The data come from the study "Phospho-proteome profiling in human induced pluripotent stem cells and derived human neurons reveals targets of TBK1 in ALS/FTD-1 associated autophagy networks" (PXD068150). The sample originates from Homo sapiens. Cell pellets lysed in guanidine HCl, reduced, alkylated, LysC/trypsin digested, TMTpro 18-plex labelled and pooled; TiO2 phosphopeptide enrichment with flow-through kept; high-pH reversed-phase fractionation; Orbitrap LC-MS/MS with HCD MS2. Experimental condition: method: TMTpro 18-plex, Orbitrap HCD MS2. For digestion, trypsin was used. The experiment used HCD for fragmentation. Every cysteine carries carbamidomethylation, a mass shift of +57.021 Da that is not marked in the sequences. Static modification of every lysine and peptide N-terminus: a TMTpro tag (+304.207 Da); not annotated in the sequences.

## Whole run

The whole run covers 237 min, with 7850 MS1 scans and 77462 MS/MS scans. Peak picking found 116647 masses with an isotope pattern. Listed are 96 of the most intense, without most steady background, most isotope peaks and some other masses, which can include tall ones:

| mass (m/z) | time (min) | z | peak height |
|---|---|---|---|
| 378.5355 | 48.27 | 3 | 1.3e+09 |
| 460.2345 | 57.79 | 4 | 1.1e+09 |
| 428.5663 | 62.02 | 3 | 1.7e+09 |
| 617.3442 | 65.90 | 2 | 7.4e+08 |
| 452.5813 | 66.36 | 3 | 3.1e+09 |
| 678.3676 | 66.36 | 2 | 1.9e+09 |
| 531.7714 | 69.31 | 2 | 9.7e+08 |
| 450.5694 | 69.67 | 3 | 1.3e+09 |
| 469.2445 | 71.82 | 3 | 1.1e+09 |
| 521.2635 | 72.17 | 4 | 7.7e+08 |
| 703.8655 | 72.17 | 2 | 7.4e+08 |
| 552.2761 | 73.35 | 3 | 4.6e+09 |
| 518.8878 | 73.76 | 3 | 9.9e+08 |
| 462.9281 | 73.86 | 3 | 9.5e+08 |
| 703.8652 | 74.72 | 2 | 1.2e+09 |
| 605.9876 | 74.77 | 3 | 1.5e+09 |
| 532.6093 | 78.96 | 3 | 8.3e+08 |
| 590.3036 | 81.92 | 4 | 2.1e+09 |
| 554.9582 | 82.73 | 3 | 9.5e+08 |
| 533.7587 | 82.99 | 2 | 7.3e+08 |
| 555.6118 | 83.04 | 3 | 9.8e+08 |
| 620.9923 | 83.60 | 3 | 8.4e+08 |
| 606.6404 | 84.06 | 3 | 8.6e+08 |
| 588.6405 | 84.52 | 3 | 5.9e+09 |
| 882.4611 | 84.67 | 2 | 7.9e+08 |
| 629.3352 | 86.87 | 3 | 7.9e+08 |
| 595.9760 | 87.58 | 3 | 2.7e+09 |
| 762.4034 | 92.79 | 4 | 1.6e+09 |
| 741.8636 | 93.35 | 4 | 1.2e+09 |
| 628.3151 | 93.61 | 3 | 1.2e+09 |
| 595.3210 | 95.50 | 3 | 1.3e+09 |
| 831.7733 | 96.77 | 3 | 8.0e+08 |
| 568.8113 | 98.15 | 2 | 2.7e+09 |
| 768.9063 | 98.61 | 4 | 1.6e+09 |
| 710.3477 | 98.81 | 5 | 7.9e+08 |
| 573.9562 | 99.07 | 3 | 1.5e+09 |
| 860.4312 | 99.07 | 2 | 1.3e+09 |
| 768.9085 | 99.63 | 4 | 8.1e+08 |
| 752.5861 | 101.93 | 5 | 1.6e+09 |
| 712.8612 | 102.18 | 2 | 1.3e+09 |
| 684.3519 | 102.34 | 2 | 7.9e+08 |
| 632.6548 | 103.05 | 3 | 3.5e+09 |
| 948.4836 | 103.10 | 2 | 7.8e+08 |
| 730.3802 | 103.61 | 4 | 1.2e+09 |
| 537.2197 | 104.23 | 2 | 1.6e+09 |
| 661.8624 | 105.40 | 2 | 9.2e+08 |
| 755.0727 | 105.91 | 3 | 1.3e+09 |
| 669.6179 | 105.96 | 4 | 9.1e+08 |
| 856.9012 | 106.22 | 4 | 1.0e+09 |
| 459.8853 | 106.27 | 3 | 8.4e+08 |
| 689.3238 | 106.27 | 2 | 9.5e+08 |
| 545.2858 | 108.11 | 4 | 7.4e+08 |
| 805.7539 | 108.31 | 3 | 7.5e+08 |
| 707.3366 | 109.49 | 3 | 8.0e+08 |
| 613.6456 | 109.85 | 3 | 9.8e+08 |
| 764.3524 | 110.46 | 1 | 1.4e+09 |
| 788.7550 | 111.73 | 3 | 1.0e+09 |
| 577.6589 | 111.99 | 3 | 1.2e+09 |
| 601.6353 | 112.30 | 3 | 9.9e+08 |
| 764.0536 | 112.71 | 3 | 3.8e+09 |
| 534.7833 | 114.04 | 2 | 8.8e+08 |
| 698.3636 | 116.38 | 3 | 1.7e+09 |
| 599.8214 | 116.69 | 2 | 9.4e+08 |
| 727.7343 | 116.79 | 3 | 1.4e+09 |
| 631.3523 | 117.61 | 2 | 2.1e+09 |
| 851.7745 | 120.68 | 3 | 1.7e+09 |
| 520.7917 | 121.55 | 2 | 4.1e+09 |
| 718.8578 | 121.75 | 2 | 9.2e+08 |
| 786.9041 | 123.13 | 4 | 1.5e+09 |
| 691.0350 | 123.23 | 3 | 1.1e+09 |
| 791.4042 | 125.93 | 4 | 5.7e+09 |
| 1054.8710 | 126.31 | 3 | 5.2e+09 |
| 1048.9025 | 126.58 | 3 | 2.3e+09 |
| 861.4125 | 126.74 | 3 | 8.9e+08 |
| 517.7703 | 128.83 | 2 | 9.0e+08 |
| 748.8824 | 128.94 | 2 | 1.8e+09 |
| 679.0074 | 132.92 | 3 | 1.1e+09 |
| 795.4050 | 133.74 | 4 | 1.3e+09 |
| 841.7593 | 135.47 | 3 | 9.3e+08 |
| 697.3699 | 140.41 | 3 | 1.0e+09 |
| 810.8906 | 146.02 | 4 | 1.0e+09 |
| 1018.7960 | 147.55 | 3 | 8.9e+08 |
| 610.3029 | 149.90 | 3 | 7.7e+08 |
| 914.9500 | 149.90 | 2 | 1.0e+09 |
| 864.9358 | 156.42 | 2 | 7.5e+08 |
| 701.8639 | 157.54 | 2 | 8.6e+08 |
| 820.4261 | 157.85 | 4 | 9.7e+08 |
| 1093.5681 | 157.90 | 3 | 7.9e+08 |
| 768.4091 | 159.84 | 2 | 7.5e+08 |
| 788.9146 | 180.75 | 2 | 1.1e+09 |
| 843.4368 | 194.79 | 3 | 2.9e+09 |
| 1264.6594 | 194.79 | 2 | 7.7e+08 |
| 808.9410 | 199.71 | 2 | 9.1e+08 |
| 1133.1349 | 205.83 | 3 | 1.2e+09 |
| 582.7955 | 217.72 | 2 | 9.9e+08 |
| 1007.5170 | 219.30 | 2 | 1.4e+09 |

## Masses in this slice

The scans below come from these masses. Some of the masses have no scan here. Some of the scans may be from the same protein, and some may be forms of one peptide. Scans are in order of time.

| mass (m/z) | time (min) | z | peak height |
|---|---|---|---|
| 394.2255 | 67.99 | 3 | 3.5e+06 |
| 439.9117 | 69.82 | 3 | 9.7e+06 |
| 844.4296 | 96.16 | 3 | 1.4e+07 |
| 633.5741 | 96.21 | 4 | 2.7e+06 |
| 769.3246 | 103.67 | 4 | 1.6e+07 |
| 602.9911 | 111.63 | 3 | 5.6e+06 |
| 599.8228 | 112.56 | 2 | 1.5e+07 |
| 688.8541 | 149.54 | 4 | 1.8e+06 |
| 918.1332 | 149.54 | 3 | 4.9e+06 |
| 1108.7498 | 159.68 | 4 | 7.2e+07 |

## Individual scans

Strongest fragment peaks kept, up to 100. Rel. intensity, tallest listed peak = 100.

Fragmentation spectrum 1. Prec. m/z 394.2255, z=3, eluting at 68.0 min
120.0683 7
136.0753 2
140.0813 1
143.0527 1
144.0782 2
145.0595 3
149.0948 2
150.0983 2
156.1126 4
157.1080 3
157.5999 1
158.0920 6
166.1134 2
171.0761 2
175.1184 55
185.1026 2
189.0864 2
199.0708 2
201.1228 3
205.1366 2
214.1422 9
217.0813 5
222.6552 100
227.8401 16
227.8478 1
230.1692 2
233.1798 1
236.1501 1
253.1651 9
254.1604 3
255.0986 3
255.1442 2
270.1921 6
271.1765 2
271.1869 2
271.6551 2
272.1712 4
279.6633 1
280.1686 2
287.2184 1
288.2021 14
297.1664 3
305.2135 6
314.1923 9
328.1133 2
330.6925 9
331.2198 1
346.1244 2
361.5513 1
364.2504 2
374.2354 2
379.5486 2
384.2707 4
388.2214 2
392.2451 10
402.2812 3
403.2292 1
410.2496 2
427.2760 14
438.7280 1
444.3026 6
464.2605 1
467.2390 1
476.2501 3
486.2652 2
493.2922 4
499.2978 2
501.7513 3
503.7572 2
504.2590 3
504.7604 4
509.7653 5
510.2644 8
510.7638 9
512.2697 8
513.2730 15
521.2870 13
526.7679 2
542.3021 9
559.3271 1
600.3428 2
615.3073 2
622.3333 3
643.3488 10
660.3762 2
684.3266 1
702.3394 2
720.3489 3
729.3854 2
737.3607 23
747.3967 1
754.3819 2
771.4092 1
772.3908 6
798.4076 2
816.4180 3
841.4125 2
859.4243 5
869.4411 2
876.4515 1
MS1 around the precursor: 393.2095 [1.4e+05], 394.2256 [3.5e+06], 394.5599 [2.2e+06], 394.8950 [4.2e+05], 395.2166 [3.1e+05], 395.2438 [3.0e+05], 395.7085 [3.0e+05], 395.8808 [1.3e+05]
Annotation:
y1: 175.1184
y2: 331.2198
y2²⁺: 166.1134
y3: 444.3026
y3²⁺: 222.6552
y4: 559.3271
y4²⁺: 280.1686
y5: 660.3762
y5²⁺: 330.6925
b1: 392.2451
b2: 521.2870
b3: 622.3333
b4: 737.3607
y1-H2O: 157.1080
y1-NH3: 158.0920
y2-NH3: 314.1923
y2-NH3²⁺: 157.5999
y3-NH3: 427.2760
y3-NH3²⁺: 214.1422
y4-NH3: 542.3021
y4-NH3²⁺: 271.6551
y5-NH3: 643.3488
y6-H2O: 771.4092
y6-NH3: 772.3908
a1: 364.2504
a2: 493.2922
p-H2O³⁺: 388.2214
internal-TD-CO: 189.0864
internal-TD-H2O: 199.0708
internal-TD: 217.0813
internal-LR: 270.1921
internal-ETD-H2O: 328.1133
internal-ETD: 346.1244
internal-TDLR: 486.2652
cleaved tag: 305.2135
Match: SETDLRR (confident, 99%)
Source protein: Chromodomain-helicase-DNA-binding protein 1 (CHD1, O14646)

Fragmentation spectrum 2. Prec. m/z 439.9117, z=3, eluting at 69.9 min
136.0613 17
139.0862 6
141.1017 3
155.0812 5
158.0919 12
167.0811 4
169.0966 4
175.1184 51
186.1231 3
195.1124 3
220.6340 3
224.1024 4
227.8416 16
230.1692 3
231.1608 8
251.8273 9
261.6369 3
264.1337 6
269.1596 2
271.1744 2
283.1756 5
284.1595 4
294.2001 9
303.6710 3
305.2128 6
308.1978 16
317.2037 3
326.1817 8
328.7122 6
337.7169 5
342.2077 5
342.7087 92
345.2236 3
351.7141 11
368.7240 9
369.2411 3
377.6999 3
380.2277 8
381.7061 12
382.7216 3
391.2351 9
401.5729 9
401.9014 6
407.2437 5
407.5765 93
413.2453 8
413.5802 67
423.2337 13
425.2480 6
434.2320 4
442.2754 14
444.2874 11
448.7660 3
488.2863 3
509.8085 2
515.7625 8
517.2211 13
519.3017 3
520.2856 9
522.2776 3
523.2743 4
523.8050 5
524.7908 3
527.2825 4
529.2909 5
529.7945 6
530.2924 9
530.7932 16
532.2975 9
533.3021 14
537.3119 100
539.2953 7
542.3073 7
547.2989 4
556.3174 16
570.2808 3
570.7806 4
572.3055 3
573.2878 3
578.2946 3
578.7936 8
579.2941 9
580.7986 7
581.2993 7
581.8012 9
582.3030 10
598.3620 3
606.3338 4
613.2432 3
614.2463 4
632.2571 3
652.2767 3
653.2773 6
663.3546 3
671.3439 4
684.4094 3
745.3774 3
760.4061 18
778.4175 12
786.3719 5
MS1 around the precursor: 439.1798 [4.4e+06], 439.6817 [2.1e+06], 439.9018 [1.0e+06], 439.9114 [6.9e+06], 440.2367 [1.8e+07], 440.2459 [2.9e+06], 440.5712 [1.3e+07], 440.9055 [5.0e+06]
Annotation:
y1: 175.1184
y3: 345.2236
y4: 442.2754
y5: 556.3174
y6: 671.3439
y7: 786.3719
b4²⁺: 381.7061
b7²⁺: 515.7625
b8²⁺: 572.3055
y1-NH3: 158.0919
y2-NH3: 271.1744
y4-NH3: 425.2480
y5-NH3: 539.2953
b4-NH3: 745.3774
p-NH3³⁺: 434.2320
cleaved tag: 305.2128
Match: ARDDNPGLR (fairly confident, 90%)
Source protein: RNA 3'-terminal phosphate cyclase-like protein (RCL1, Q9Y2P8)

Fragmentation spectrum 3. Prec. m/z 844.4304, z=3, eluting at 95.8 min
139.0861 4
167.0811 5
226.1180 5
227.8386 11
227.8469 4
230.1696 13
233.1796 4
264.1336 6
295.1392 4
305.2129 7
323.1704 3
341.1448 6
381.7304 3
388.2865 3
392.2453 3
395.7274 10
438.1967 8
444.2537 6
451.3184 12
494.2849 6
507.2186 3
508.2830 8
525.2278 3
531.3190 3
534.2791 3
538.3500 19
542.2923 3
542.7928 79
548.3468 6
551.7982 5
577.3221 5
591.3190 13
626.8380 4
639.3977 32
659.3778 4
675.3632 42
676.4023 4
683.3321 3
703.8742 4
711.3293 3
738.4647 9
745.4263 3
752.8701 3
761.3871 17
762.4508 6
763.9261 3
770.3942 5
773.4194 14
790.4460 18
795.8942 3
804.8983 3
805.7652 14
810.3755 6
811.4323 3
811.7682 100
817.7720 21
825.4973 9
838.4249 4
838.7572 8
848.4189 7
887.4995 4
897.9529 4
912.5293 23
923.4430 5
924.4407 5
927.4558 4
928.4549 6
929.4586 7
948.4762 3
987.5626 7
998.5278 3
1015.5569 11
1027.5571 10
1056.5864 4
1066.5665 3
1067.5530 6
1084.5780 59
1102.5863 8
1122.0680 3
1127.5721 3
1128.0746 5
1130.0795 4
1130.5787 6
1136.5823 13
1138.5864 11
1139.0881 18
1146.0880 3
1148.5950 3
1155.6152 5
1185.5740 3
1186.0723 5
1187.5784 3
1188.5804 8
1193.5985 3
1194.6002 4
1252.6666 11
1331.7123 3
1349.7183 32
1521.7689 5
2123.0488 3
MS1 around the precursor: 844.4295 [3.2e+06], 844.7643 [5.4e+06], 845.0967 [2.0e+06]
Annotation:
y1: 451.3184
y2: 538.3500
y3: 639.3977
y4: 738.4647
y5: 825.4973
y6: 912.5293
y7: 1027.5571
y8: 1155.6152
y9: 1252.6666
y9²⁺: 626.8380
y10: 1349.7183
y10²⁺: 675.3632
b1: 392.2453
b2: 548.3468
b3: 676.4023
b4: 790.4460
b4²⁺: 395.7274
b5: 887.4995
b5²⁺: 444.2537
b6: 1015.5569
b6²⁺: 508.2830
b10²⁺: 752.8701
b11²⁺: 810.3755
y8-NH3: 1138.5864
y10-H2O: 1331.7123
b2-NH3: 531.3190
b3-NH3: 659.3778
b4-NH3: 773.4194
b6-NH3: 998.5278
b7-H3PO4: 1084.5780
b7-H3PO4²⁺: 542.7928
b8-H3PO4²⁺: 591.3190
b10-H3PO4²⁺: 703.8742
b11-H3PO4: 1521.7689
b11-H3PO4²⁺: 761.3871
b12-H3PO4²⁺: 804.8983
b13-H3PO4²⁺: 848.4189
b14-H3PO4²⁺: 897.9529
b15-H3PO4²⁺: 948.4762
a4: 762.4508
a6: 987.5626
p-H3PO4³⁺: 811.7682
p-H2O³⁺: 838.4249
p-NH3³⁺: 838.7572
internal-PQ: 226.1180
internal-PPQ: 323.1704
internal-PQD: 341.1448
internal-PPQD: 438.1967
internal-PPQDS: 525.2278
cleaved tag: 305.2129
Match: SRQNPQS(+79.97)PPQDSSVTSK (confident, 99%)
Source protein: Protein deacetylase HDAC6 (HDAC6, Q9UBN7)

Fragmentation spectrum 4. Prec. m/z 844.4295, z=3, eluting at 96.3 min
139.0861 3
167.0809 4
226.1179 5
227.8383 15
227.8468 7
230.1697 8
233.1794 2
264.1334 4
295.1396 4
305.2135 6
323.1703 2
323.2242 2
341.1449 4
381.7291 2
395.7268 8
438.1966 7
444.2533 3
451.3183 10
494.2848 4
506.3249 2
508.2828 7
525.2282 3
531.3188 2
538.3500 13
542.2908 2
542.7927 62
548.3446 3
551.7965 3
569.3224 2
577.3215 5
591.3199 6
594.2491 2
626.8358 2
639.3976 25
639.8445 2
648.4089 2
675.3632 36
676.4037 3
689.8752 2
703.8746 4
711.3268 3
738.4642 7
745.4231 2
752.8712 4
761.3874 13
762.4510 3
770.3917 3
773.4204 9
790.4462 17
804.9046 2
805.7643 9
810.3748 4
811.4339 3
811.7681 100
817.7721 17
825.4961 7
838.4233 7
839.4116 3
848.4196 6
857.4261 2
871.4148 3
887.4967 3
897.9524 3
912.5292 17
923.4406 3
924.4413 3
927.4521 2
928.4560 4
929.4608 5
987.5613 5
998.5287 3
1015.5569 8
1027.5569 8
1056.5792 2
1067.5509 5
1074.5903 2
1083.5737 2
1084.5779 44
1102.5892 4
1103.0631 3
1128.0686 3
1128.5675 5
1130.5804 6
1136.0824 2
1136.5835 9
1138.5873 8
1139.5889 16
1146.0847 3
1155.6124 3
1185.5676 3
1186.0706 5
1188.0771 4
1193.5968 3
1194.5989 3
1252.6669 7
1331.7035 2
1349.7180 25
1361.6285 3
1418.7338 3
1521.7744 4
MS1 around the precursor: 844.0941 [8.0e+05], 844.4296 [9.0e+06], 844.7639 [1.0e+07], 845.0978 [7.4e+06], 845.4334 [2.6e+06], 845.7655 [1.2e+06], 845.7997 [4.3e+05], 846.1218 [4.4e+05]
Same precursor as scan 3. The peaks in common include that scan's y5, y6, y7, y8, y9, y9²⁺, y10 and y10²⁺.
Annotation:
y1: 451.3183
y2: 538.3500
y3: 639.3976
y4: 738.4642
y5: 825.4961
y6: 912.5292
y7: 1027.5569
y8: 1155.6124
y9: 1252.6669
y9²⁺: 626.8358
y10: 1349.7180
y10²⁺: 675.3632
y13²⁺: 871.4148
b2: 548.3446
b3: 676.4037
b4: 790.4462
b4²⁺: 395.7268
b5: 887.4967
b5²⁺: 444.2533
b6: 1015.5569
b6²⁺: 508.2828
b11²⁺: 810.3748
y8-NH3: 1138.5873
y10-H2O: 1331.7035
y11-H3PO4: 1418.7338
b2-NH3: 531.3188
b4-NH3: 773.4204
b6-NH3: 998.5287
b7-H3PO4: 1084.5779
b7-H3PO4²⁺: 542.7927
b8-H3PO4²⁺: 591.3199
b9-H3PO4²⁺: 639.8445
b10-H3PO4²⁺: 703.8746
b11-H3PO4: 1521.7744
b11-H3PO4²⁺: 761.3874
b12-H3PO4²⁺: 804.9046
b13-H3PO4²⁺: 848.4196
b14-H3PO4²⁺: 897.9524
a3: 648.4089
a4: 762.4510
a6: 987.5613
p-H3PO4³⁺: 811.7681
p-H2O³⁺: 838.4233
internal-PQ: 226.1179
internal-PPQ: 323.1703
internal-PQD: 341.1449
internal-PPQD: 438.1966
internal-PPQDS: 525.2282
cleaved tag: 305.2135
Match: SRQNPQS(+79.97)PPQDSSVTSK (confident, 99%)
Source protein: Protein deacetylase HDAC6 (HDAC6, Q9UBN7)

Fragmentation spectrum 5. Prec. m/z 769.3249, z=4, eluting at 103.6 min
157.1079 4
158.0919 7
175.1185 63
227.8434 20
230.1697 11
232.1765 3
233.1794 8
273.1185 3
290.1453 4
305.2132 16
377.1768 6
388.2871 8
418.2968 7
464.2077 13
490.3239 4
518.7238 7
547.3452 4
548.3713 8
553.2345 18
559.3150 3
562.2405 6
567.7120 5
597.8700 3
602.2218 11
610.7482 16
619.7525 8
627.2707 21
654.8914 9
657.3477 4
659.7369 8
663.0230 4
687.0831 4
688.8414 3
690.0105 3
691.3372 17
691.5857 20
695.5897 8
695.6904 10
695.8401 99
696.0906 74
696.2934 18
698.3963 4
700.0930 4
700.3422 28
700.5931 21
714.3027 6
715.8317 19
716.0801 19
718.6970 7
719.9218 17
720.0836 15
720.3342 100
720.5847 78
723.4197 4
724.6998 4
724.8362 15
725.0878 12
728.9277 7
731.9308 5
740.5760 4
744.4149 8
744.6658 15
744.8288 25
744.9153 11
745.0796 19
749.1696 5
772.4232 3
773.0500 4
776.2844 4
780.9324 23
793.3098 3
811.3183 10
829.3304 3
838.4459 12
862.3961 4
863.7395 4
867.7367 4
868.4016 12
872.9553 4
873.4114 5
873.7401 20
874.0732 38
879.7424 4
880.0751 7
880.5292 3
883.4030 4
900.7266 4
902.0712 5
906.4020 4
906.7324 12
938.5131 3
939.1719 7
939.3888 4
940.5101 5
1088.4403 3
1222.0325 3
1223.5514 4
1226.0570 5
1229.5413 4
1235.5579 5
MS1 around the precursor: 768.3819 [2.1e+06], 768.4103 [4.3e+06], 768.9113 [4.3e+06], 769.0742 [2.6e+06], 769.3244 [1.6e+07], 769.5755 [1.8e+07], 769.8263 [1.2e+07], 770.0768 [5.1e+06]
Annotation: none
Match: no peptide assigned

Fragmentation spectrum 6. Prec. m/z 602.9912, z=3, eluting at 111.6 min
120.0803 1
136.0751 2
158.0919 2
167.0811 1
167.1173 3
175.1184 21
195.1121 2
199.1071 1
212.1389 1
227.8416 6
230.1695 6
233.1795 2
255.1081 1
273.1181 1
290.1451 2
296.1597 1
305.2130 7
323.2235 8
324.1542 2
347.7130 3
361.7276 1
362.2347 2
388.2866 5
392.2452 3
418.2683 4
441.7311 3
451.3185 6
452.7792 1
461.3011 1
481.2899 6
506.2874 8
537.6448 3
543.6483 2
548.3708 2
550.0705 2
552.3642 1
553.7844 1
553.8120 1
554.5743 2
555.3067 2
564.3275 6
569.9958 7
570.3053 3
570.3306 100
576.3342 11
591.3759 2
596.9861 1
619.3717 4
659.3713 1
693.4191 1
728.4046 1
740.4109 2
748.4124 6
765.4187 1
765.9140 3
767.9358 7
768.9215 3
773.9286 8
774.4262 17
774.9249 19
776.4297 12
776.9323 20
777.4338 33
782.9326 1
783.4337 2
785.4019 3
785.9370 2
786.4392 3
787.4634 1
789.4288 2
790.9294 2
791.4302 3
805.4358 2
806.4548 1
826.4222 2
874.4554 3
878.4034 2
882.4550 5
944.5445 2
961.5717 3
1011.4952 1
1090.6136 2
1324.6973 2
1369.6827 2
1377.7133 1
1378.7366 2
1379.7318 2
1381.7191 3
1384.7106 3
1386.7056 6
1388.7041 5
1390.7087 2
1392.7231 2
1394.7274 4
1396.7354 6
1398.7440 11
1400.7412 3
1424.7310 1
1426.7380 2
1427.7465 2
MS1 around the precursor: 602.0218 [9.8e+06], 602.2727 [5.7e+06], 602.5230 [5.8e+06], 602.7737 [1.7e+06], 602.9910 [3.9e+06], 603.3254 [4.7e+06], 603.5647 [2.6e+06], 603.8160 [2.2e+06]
Annotation:
y1: 175.1184
y2: 290.1451
y3²⁺: 361.7276
y4²⁺: 418.2683
b1: 392.2452
b2: 506.2874
b3: 619.3717
b4: 748.4124
b5: 805.4358
y1-NH3: 158.0919
y2-NH3: 273.1181
y5-H3PO4²⁺: 452.7792
y6-H3PO4: 961.5717
y6-H3PO4²⁺: 481.2899
y7-H3PO4: 1090.6136
y9-H3PO4²⁺: 659.3713
b6-H3PO4: 874.4554
b9-H3PO4²⁺: 767.9358
a3: 591.3759
p-H3PO4³⁺: 570.3306
p-H2O³⁺: 596.9861
cleaved tag: 305.2130
Match: SNLEGS(+79.97)LKDR (confident, 99%)
Source protein: Chromodomain-helicase-DNA-binding protein 1 (CHD1, O14646)

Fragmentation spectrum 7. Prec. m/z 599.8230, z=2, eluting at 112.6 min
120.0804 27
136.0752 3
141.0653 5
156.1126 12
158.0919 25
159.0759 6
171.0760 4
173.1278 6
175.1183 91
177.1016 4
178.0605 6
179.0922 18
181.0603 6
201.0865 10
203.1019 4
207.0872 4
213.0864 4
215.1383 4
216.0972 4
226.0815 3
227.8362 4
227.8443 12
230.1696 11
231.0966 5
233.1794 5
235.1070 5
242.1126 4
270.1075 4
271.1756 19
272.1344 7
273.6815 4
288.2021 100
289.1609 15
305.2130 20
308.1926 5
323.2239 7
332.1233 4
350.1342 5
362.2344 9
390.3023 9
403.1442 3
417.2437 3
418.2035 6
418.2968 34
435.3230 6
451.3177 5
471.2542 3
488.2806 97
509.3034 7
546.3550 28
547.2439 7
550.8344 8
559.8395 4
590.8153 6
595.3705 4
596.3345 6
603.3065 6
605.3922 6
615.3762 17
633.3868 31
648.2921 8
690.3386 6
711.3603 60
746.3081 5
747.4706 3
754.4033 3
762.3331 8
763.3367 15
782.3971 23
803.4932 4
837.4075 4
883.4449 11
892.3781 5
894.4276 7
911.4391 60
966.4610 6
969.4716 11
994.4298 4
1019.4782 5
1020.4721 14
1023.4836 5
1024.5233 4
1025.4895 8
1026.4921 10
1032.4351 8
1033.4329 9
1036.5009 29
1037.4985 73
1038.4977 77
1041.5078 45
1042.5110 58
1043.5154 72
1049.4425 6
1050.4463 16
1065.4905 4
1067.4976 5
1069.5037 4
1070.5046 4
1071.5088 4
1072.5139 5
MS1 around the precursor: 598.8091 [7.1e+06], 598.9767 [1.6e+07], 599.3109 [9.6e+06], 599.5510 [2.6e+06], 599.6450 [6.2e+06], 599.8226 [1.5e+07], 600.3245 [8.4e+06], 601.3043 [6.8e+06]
Annotation:
y1: 175.1183
y2: 288.2021
y3: 417.2437
y4: 488.2806
y5: 603.3065
y6: 690.3386
y7: 837.4075
b1: 362.2344
b2: 509.3034
b3: 596.3345
b4: 711.3603
b5: 782.3971
b6: 911.4391
b7: 1024.5233
y1-NH3: 158.0919
y2-NH3: 271.1756
y4-NH3: 471.2542
a5: 754.4033
a6: 883.4449
p-H2O²⁺: 590.8153
internal-FSD-H2O: 332.1233
internal-FSD: 350.1342
internal-SDAE: 403.1442
immonium F: 120.0804
cleaved tag: 305.2130
Match: GFSDAEIR (confident, 99%)
Source protein: Chromodomain-helicase-DNA-binding protein 1 (CHD1, O14646)

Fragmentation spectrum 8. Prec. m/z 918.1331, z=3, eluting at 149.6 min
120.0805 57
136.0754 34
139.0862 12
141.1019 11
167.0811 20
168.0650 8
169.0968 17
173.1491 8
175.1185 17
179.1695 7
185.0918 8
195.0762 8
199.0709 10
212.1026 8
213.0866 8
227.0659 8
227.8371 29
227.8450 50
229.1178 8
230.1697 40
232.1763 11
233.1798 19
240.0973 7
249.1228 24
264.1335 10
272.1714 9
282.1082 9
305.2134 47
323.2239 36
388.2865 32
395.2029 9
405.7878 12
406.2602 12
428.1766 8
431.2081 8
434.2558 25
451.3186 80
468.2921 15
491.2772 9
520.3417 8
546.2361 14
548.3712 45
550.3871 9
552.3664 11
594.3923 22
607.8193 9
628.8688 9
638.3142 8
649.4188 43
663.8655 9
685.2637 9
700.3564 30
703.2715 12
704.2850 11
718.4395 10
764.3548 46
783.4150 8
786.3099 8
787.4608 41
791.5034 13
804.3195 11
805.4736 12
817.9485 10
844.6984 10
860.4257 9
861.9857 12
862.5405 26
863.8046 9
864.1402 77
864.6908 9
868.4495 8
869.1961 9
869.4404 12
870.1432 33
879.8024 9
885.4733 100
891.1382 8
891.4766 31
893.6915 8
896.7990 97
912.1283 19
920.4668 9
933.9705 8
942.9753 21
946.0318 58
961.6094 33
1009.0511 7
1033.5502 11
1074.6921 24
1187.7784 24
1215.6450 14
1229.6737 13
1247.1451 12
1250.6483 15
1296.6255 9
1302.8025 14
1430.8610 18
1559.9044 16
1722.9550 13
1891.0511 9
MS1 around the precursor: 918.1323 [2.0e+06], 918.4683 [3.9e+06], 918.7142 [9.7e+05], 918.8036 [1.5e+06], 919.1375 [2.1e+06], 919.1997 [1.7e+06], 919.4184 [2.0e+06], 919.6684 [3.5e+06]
Annotation:
y1: 451.3186
y2: 548.3712
y4: 791.5034
y5: 862.5405
y6: 961.6094
y7: 1074.6921
y8: 1187.7784
y8²⁺: 594.3923
y9: 1302.8025
y10: 1430.8610
y11: 1559.9044
y12: 1722.9550
y12²⁺: 861.9857
y14: 1891.0511
y14²⁺: 946.0318
b1: 434.2558
b2: 491.2772
b3: 638.3142
y16-H3PO4²⁺: 1009.0511
b5-H3PO4: 764.3548
a1: 406.2602
p-H3PO4³⁺: 885.4733
p-CH4SO³⁺: 896.7990
p-H2O³⁺: 912.1283
internal-PAYEQD: 704.2850
immonium Y: 136.0754
cleaved tag: 305.2134
Match: EGM(+15.99)GS(+79.97)PAYEQDLIVASRPK (confident, 99%)
Source protein: Centriolar and ciliogenesis-associated protein HYLS1 (HYLS1, Q96M11)

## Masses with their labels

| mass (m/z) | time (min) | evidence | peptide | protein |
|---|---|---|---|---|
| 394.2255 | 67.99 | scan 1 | SETDLRR | CHD1 |
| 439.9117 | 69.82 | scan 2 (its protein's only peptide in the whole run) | ARDDNPGLR | RCL1 (rests on one peptide) |
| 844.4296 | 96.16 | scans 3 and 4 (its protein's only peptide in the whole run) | SRQNPQS(+79.97)PPQDSSVTSK | HDAC6 (rests on one peptide) |
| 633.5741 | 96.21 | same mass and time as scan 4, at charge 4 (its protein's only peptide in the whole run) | SRQNPQS(+79.97)PPQDSSVTSK | HDAC6 (rests on one peptide) |
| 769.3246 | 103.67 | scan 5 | unlabelled | - |
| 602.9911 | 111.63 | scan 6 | SNLEGS(+79.97)LKDR | CHD1 |
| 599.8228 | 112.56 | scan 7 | GFSDAEIR | CHD1 |
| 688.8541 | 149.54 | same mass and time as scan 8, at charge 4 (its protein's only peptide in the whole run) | EGM(+15.99)GS(+79.97)PAYEQDLIVASRPK | HYLS1 (rests on one peptide) |
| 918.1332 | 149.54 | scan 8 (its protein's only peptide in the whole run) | EGM(+15.99)GS(+79.97)PAYEQDLIVASRPK | HYLS1 (rests on one peptide) |
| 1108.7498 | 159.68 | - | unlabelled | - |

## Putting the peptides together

- Scans 1, 6 and 7: 3 peptides of Chromodomain-helicase-DNA-binding protein 1 (CHD1, O14646). These scans cover residues 1125-1132, 1161-1167 and 1617-1626 of its 1710 residues.